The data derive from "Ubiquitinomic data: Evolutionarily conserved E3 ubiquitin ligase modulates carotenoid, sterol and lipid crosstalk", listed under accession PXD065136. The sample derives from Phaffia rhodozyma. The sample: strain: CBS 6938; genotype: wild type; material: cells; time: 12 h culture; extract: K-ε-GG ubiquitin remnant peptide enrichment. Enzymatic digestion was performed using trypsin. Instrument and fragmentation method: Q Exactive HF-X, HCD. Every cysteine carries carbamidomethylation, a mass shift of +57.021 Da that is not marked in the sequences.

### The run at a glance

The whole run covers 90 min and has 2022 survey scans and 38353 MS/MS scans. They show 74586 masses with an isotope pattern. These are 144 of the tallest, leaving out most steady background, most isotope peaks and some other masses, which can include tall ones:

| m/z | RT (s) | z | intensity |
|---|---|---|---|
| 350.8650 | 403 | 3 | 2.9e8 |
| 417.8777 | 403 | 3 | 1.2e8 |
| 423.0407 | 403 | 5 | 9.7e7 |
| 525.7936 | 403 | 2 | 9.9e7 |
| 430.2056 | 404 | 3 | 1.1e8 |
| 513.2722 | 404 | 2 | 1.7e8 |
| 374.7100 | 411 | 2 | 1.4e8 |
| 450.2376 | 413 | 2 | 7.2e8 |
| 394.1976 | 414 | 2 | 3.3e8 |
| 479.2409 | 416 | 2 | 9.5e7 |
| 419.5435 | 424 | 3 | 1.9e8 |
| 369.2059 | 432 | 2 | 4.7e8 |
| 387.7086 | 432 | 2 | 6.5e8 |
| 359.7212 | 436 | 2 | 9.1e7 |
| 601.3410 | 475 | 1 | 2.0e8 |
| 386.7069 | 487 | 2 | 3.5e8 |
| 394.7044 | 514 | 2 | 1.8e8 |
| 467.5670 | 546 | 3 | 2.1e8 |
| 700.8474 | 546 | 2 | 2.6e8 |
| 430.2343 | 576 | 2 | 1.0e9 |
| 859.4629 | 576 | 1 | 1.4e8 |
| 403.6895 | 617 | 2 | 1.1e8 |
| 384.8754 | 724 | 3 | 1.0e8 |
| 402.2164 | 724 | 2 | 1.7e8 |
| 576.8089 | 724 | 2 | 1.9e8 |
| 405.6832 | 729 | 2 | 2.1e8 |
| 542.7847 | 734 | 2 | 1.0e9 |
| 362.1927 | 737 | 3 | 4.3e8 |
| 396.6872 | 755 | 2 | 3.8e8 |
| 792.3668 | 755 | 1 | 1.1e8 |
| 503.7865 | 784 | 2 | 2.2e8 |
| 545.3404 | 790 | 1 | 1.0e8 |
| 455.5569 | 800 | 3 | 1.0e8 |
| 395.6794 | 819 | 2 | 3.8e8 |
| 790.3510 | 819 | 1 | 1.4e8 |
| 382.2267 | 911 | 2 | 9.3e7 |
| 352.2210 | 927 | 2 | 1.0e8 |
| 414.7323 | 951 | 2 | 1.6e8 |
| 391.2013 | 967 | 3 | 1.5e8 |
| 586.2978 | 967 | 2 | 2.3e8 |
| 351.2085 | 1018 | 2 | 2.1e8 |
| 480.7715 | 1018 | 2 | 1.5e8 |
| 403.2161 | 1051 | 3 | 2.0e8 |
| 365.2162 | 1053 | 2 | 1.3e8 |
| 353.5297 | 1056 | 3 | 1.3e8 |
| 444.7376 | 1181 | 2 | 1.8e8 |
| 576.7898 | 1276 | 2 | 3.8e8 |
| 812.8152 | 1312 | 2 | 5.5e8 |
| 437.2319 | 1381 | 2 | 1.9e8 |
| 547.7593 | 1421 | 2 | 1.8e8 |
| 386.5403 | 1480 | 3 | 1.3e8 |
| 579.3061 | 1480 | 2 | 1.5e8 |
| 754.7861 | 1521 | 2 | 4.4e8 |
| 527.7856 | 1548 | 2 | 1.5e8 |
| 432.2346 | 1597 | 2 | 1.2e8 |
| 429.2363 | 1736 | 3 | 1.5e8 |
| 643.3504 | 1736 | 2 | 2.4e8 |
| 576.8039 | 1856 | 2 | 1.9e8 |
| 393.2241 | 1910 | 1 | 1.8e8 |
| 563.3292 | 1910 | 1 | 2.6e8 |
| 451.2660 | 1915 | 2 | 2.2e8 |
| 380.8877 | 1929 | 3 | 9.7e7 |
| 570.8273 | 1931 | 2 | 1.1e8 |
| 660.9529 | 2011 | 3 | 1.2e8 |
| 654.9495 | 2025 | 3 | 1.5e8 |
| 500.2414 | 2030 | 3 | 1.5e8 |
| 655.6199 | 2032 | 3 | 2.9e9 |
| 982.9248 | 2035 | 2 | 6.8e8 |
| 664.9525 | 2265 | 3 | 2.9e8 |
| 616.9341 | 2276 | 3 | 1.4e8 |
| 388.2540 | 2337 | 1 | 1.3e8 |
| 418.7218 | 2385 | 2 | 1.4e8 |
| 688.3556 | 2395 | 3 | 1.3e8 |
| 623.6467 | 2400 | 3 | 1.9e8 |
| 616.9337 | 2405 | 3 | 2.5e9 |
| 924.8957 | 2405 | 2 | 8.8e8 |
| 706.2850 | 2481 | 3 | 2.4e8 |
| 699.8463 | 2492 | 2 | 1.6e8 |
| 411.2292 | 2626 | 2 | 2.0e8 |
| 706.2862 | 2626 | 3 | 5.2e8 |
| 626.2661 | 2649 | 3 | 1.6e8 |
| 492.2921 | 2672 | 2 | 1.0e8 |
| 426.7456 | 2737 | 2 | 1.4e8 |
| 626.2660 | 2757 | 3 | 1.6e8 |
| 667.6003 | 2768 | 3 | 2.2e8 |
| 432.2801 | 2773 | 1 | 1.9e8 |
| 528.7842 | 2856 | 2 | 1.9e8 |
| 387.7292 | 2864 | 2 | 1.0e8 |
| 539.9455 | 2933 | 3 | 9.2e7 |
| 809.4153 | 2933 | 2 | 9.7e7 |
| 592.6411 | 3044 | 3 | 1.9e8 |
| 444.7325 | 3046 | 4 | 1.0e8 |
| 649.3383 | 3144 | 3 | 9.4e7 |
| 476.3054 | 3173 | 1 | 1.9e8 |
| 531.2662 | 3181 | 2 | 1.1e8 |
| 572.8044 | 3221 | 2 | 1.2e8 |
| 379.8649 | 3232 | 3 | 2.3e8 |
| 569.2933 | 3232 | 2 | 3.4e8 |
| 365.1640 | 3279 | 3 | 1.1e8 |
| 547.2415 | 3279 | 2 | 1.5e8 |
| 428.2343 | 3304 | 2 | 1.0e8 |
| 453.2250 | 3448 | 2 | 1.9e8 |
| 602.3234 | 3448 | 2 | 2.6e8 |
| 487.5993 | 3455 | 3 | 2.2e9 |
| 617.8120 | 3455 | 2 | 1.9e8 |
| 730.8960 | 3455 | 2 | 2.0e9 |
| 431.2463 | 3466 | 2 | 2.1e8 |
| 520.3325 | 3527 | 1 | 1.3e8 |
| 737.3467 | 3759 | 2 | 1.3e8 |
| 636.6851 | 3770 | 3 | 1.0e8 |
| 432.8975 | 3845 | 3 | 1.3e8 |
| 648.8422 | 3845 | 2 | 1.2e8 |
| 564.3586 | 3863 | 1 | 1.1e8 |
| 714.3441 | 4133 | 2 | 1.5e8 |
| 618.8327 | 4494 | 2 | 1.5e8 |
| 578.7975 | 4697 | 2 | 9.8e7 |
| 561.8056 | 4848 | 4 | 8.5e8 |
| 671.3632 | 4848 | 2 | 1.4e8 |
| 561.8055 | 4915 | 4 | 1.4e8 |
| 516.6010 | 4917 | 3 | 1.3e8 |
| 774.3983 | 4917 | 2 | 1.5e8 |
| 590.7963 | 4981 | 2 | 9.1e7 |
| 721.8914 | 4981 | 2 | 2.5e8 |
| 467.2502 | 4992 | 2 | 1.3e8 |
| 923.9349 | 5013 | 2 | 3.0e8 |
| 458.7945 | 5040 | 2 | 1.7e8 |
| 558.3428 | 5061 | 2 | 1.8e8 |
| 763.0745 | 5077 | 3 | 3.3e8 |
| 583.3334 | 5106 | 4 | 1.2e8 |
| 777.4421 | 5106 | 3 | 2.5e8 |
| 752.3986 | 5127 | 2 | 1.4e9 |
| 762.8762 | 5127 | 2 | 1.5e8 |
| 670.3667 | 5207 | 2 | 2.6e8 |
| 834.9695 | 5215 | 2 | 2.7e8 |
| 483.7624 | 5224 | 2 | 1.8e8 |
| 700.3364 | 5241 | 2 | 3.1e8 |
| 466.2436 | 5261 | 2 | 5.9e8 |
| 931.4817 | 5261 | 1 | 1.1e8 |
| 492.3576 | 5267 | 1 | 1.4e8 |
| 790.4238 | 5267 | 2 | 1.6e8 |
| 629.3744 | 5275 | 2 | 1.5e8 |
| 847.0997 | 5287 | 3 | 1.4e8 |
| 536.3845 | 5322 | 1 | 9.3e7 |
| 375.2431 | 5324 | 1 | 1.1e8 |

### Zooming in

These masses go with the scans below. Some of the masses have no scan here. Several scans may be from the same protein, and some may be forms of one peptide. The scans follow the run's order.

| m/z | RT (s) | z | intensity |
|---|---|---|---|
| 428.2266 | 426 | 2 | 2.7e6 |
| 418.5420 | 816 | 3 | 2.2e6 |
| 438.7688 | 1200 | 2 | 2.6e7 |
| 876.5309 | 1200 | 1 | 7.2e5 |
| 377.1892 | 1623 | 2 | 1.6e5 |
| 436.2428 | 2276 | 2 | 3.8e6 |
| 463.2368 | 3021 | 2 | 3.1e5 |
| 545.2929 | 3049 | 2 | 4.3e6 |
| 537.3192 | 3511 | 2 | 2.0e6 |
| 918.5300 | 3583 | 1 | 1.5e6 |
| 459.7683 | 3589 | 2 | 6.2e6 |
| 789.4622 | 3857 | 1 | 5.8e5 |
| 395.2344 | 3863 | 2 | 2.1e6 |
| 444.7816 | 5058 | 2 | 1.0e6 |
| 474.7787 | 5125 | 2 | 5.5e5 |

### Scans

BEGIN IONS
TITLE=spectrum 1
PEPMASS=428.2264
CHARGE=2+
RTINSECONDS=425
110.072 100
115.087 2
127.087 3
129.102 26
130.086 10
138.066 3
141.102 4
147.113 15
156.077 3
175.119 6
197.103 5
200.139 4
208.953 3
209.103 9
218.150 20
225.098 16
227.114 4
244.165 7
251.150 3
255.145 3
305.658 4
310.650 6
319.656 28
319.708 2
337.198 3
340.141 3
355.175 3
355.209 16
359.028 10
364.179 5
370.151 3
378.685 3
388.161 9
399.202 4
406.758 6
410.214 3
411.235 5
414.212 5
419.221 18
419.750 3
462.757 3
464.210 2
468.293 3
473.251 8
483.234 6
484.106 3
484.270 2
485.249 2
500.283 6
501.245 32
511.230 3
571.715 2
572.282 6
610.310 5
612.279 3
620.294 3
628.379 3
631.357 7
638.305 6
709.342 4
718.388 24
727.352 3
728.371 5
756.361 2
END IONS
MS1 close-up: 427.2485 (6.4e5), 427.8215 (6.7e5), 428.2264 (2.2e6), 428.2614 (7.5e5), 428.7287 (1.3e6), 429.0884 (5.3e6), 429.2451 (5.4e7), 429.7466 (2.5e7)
Top candidate: HSYIHAK, high
Protein: Proline dehydrogenase (A0A0F7SP95, Phaffia rhodozyma)
Assignments:
- immonium H, 110.07
- y1-H2O, 129.10
- y1-NH3, 130.09
- y1, 147.11
- a2, 197.10
- y2-H2O, 200.14
- internal-HA, 209.10
- y2, 218.15
- b2, 225.10
- internal-IH, 251.15
- b5-H2O++, 310.65
- b5++, 319.66
- y3-H2O, 337.20
- b6++, 355.18
- y3, 355.21
- b3-H2O, 370.15
- b3, 388.16
- internal-YIH, 414.21
- p-H2O++, 419.22
- y4, 468.29
- a4, 473.25
- b4-H2O, 483.23
- internal-YIHA, 485.25
- b4, 501.25
- a5, 610.31
- b5-H2O, 620.29
- y5, 631.36
- b5, 638.31
- b6, 709.34
- y6, 718.39

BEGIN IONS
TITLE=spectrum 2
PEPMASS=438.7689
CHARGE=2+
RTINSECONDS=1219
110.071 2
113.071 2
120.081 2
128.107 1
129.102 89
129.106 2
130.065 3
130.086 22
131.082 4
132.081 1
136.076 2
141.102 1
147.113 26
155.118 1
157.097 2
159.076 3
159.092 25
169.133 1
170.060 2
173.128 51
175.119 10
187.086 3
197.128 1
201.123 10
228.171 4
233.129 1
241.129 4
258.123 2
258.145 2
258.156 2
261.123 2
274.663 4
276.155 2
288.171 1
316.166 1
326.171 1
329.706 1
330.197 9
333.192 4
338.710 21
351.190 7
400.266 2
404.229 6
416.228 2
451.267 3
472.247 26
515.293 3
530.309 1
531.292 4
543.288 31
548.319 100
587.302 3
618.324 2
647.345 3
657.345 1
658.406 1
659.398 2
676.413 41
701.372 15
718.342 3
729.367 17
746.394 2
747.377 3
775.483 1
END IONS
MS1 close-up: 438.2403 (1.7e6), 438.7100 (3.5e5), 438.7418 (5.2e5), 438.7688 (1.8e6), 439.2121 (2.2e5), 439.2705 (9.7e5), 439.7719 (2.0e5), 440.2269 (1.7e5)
Top candidate: TVKPYLR, high
Protein: Cysteine peroxiredoxin (A0A0F7SJU4, Phaffia rhodozyma)
Assignments:
- immonium Y, 136.08
- a2, 173.13
- y1, 175.12
- b2, 201.12
- internal-VK, 228.17
- internal-PY-CO, 233.13
- internal-PY, 261.12
- y4++, 274.66
- y5-NH3++, 330.20
- y5++, 338.71
- y3, 451.27
- y4-H2O, 530.31
- y4-NH3, 531.29
- y4, 548.32
- y5, 676.41
- y6, 775.48

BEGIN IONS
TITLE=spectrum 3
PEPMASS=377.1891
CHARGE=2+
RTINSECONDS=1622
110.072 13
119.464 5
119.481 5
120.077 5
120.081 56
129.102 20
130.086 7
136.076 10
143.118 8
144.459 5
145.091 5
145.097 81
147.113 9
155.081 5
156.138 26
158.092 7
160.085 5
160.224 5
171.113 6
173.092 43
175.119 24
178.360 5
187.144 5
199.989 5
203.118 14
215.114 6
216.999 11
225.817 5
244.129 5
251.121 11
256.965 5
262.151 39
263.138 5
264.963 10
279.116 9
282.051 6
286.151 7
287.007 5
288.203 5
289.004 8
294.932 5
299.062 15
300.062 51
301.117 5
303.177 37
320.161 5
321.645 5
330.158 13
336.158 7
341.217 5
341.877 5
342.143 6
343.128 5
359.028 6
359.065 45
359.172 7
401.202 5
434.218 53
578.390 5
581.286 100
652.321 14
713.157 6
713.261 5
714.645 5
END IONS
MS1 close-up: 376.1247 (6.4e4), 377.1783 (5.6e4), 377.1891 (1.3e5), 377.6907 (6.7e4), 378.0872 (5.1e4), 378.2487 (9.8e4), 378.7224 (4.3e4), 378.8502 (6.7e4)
Top candidate: TAFMAGR, high
Protein: Mitochondrial GTPase (A0A0F7SJ46, Phaffia rhodozyma)
Assignments:
- immonium F, 120.08
- a2, 145.10
- b2-H2O, 155.08
- y1-NH3, 158.09
- b2, 173.09
- y1, 175.12
- y2-NH3, 215.11
- internal-FM-CO, 251.12
- internal-FM, 279.12
- y3-NH3, 286.15
- y3, 303.18
- b3, 320.16
- y4, 434.22
- y5, 581.29
- y6, 652.32

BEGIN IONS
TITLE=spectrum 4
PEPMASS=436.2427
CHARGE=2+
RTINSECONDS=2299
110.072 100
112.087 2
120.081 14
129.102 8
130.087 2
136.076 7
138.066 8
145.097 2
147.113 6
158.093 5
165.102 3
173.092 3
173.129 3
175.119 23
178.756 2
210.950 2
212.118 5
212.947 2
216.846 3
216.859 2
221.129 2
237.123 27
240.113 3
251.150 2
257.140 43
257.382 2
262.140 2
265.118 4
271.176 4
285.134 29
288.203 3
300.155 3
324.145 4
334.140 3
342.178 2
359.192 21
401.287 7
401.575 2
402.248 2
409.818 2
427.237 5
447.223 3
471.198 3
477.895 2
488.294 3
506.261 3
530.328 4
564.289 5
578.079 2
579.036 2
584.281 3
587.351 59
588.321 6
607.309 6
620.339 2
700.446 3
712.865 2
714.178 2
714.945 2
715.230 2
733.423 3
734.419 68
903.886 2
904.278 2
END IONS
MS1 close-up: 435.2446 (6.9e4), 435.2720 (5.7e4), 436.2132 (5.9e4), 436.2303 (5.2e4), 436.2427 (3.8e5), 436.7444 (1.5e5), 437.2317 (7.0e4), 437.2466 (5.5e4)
Top candidate: HFGEILR, high
Protein: Cysteine peroxiredoxin (A0A0F7SJU4, Phaffia rhodozyma)
Assignments:
- immonium H, 110.07
- immonium R-NH3, 112.09
- immonium F, 120.08
- y1-NH3, 158.09
- y1, 175.12
- a2, 257.14
- y2-NH3, 271.18
- b2, 285.13
- y2, 288.20
- internal-GEI, 300.16
- b3-H2O, 324.15
- internal-FGE, 334.14
- y3, 401.29
- p-H2O++, 427.24
- internal-FGEI, 447.22
- b4, 471.20
- y4, 530.33
- b5, 584.28
- y5, 587.35
- y6, 734.42

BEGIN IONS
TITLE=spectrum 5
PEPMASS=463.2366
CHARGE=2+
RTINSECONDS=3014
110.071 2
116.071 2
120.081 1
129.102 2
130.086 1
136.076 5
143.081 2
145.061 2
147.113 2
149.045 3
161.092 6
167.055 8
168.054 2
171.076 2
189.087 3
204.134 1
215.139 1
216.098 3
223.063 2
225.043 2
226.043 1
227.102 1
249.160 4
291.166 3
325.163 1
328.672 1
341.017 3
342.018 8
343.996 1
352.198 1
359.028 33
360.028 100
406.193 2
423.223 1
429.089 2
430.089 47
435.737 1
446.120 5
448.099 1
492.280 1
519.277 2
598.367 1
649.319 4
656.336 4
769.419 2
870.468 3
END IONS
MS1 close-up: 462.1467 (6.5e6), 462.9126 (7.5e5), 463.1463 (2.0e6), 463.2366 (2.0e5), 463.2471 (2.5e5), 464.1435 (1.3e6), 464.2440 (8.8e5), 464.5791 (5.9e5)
Top candidate: LYPEFEK, fairly high
Protein: Cysteine peroxiredoxin (A0A0F7SJU4, Phaffia rhodozyma)
Assignments:
- immonium F, 120.08
- y1-H2O, 129.10
- y1-NH3, 130.09
- immonium Y, 136.08
- y1, 147.11
- a2, 249.16
- y5++, 325.16
- y3-NH3, 406.19
- y3, 423.22
- y5, 649.32
Probably co-isolated: TSSGALTLHLDSGK (3+, m/z 462.91): b2 189.09, y2 204.13, y3 291.17, y5 519.28, y6 656.34, y7 769.42, y8 870.47

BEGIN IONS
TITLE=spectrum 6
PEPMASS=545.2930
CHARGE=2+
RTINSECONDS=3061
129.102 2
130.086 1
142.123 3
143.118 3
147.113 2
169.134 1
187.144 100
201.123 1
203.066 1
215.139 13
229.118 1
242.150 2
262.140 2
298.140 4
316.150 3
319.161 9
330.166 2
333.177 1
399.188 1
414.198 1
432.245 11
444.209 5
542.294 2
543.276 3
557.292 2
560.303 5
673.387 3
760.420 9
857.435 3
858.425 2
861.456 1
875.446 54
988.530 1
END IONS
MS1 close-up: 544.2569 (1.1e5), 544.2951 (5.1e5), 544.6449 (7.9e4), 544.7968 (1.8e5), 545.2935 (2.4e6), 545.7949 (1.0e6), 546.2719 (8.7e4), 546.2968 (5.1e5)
Top candidate: TIDSLQLGDK, high
Protein: Cysteine peroxiredoxin (A0A0F7SJU4, Phaffia rhodozyma)
Assignments:
- y1-H2O, 129.10
- y1-NH3, 130.09
- y1, 147.11
- a2, 187.14
- internal-SL, 201.12
- internal-DS, 203.07
- b2, 215.14
- internal-ID, 229.12
- internal-LQ, 242.15
- y2, 262.14
- internal-IDS-H2O, 298.14
- internal-IDS, 316.15
- y3, 319.16
- b3, 330.17
- b4-H2O, 399.19
- internal-QLGD, 414.20
- y4, 432.25
- internal-DSLQ, 444.21
- y5-H2O, 542.29
- y5-NH3, 543.28
- y5, 560.30
- y6, 673.39
- y7, 760.42
- y8-H2O, 857.44
- y8-NH3, 858.43
- y8, 875.45
- y9, 988.53

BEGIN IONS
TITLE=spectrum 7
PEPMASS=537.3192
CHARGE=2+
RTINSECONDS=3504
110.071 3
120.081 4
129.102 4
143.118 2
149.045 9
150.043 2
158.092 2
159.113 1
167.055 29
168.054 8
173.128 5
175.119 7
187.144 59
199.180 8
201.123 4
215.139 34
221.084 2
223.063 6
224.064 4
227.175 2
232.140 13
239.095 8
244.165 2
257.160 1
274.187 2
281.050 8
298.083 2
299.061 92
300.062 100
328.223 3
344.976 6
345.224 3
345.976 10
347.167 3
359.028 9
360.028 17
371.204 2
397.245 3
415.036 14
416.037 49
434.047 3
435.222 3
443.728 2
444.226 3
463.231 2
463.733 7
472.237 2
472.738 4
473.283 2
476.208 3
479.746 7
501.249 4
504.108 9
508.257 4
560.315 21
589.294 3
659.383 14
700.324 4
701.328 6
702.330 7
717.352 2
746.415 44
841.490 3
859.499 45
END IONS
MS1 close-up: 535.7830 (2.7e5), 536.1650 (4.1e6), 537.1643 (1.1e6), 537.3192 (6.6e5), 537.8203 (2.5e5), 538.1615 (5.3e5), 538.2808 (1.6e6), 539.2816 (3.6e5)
Top candidate: TLLSVSQAVR, high
Protein: Proline dehydrogenase (A0A0F7SP95, Phaffia rhodozyma)
Assignments:
- y1-NH3, 158.09
- y1, 175.12
- a2, 187.14
- b2, 215.14
- y2-NH3, 257.16
- y2, 274.19
- b3, 328.22
- y3, 345.22
- b4-H2O, 397.25
- y4, 473.28
- y5, 560.32
- y6, 659.38
- y7, 746.42
- y8-H2O, 841.49
- y8, 859.50

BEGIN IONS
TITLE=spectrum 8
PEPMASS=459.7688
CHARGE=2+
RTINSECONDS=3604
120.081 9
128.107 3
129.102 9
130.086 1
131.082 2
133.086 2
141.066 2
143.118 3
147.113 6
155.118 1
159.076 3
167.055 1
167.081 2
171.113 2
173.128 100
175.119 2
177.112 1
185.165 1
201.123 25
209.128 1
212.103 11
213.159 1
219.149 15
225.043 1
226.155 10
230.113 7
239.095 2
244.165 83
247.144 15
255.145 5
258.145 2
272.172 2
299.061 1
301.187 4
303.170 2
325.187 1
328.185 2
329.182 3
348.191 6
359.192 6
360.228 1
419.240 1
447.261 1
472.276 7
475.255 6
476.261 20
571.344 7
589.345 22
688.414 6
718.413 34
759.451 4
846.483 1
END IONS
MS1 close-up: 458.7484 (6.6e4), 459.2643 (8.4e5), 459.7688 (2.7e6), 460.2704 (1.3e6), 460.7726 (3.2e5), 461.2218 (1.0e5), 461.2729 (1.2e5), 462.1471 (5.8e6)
Top candidate: TVFVIDPK, high
Protein: Cysteine peroxiredoxin (A0A0F7SJU4, Phaffia rhodozyma)
Assignments:
- immonium F, 120.08
- y1-H2O, 129.10
- y1-NH3, 130.09
- y1, 147.11
- a2, 173.13
- internal-VI-CO, 185.17
- b2, 201.12
- internal-VI, 213.16
- internal-VF-CO, 219.15
- y2-H2O, 226.16
- y2, 244.17
- internal-VF, 247.14
- internal-VID, 328.19
- b3, 348.19
- y3, 359.19
- internal-FVI, 360.23
- b4, 447.26
- y4, 472.28
- internal-FVID, 475.26
- y5, 571.34
- y6, 718.41

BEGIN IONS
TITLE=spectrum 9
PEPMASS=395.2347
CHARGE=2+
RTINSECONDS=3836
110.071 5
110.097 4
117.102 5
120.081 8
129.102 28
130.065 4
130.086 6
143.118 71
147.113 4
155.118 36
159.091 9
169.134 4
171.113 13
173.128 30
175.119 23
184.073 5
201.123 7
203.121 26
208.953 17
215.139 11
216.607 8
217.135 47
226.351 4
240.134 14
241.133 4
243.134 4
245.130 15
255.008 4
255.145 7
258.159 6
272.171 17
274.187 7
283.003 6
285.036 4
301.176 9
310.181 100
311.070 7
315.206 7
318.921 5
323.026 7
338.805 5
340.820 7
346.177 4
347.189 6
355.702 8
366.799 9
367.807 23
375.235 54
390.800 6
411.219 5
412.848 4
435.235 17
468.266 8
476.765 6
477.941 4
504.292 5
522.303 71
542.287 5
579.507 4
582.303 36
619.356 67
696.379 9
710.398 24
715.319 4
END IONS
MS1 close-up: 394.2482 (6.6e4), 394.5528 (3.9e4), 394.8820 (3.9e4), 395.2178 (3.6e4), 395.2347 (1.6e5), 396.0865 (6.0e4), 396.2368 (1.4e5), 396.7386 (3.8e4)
Top candidate: GLPFTVR, medium
Protein: Cysteine peroxiredoxin (A0A0F7SJU4, Phaffia rhodozyma), if the peptide is right
Assignments:
- immonium F, 120.08
- a2, 143.12
- b2, 171.11
- internal-TV-CO, 173.13
- y1, 175.12
- internal-TV, 201.12
- internal-PF-CO, 217.14
- internal-PF, 245.13
- y2, 274.19
- y5-H2O++, 301.18
- y5++, 310.18
- internal-PFT, 346.18
- y3, 375.24
- y4-H2O, 504.29
- y4, 522.30
- y5, 619.36

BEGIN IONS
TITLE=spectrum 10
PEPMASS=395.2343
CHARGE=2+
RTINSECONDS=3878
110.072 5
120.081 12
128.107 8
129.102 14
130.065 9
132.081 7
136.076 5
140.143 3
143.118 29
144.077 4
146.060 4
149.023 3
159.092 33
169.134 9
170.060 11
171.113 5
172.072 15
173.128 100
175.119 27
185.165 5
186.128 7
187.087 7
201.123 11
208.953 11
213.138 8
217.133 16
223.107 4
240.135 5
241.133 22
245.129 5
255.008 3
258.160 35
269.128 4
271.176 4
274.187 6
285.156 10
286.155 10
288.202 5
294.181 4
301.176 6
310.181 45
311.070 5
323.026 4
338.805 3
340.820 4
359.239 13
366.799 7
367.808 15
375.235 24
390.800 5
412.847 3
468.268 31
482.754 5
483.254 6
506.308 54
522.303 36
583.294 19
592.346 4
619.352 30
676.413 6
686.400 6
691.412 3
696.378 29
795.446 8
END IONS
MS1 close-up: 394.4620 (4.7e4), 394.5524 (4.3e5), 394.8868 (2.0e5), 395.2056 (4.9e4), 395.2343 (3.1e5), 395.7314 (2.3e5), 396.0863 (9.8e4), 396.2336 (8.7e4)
Top candidate: GLPFTVR, fairly high
Protein: Cysteine peroxiredoxin (A0A0F7SJU4, Phaffia rhodozyma)
Assignments:
- immonium F, 120.08
- a2, 143.12
- b2, 171.11
- y1, 175.12
- y2, 274.19
- y5-H2O++, 301.18
- y5++, 310.18
- y3, 375.24
- y4, 522.30
- y5, 619.35
Probably co-isolated: TVWVLDGHVR (3+, m/z 394.55): b2 201.12, y4 468.27, y5 583.29, y6 696.38, y7 795.45

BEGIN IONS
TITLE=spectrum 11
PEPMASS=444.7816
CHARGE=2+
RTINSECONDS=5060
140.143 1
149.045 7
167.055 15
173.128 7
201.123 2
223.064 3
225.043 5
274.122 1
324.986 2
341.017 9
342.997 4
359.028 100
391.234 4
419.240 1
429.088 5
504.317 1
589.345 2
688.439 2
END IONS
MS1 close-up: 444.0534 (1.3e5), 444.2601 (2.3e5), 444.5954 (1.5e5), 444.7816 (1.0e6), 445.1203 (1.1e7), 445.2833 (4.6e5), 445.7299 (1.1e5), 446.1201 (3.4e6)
Top candidate: SLAILPFK, fairly high
Protein: Pyridoxal phosphate phosphatase-related (A0A0F7SFN4, Phaffia rhodozyma)
Assignments:
- a2, 173.13
- b2, 201.12
- y3, 391.23
- y4, 504.32
- y6, 688.44

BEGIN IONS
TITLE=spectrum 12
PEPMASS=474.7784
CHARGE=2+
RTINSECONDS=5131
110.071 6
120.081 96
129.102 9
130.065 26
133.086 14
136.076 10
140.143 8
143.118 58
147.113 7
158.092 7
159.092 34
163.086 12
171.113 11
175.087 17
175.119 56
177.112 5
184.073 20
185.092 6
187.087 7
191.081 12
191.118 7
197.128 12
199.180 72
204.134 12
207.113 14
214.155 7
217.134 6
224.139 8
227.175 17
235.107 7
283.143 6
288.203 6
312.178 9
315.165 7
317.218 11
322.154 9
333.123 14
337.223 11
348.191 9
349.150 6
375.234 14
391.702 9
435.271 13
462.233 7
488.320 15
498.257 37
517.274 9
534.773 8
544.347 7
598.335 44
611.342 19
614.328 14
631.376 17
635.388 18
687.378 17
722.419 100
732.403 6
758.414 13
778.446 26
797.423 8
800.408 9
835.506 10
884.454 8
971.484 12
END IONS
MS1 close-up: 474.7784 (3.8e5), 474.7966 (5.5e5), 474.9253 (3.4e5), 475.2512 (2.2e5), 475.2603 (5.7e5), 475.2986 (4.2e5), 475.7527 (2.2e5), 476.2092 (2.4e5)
Top candidate: GIFSNLLGK, high
Protein: Pyridoxal phosphate phosphatase-related (A0A0F7SFN4, Phaffia rhodozyma)
Assignments:
- immonium F, 120.08
- y1-H2O, 129.10
- a2, 143.12
- y1, 147.11
- b2, 171.11
- y2, 204.13
- internal-SNL, 315.17
- y3, 317.22
- internal-IFS, 348.19
- internal-FSN, 349.15
- internal-IFSN, 462.23
- y5, 544.35
- b6-H2O, 614.33
- y6, 631.38
- y7, 778.45

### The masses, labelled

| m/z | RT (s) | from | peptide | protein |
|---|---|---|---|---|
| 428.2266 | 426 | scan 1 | HSYIHAK | Proline dehydrogenase (A0A0F7SP95) |
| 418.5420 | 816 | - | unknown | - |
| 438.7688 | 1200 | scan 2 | TVKPYLR | Cysteine peroxiredoxin (A0A0F7SJU4) |
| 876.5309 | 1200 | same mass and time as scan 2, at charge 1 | TVKPYLR | Cysteine peroxiredoxin (A0A0F7SJU4) |
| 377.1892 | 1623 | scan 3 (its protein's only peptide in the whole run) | TAFMAGR | Mitochondrial GTPase (A0A0F7SJ46) (rests on one peptide) |
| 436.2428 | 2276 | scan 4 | HFGEILR | Cysteine peroxiredoxin (A0A0F7SJU4) |
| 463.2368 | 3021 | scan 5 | LYPEFEK | Cysteine peroxiredoxin (A0A0F7SJU4) |
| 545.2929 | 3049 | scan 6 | TIDSLQLGDK | Cysteine peroxiredoxin (A0A0F7SJU4) |
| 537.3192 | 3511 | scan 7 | TLLSVSQAVR | Proline dehydrogenase (A0A0F7SP95) |
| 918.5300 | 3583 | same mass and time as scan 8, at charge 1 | TVFVIDPK | Cysteine peroxiredoxin (A0A0F7SJU4) |
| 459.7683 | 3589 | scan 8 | TVFVIDPK | Cysteine peroxiredoxin (A0A0F7SJU4) |
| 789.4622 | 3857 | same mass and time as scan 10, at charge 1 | GLPFTVR | Cysteine peroxiredoxin (A0A0F7SJU4) |
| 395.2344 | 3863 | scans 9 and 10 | GLPFTVR | Cysteine peroxiredoxin (A0A0F7SJU4) |
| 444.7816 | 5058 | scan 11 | SLAILPFK | Pyridoxal phosphate phosphatase-related (A0A0F7SFN4) |
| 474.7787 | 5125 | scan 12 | GIFSNLLGK | Pyridoxal phosphate phosphatase-related (A0A0F7SFN4) |

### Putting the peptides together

- Scans 1 and 7: 2 peptides of Proline dehydrogenase (A0A0F7SP95, Phaffia rhodozyma). These scans cover residues 400-406 and 513-522 of its 605 residues.
- Scans 2, 4, 5, 6, 8 and 10: 6 peptides of Cysteine peroxiredoxin (A0A0F7SJU4, Phaffia rhodozyma). These scans cover residues 56-62, 124-138, 154-170 and 205-211 of its 221 residues. Scan 9 may belong here too.
- Scans 11 and 12: 2 peptides of Pyridoxal phosphate phosphatase-related (A0A0F7SFN4, Phaffia rhodozyma). These scans cover residues 125-133 and 171-178 of its 255 residues.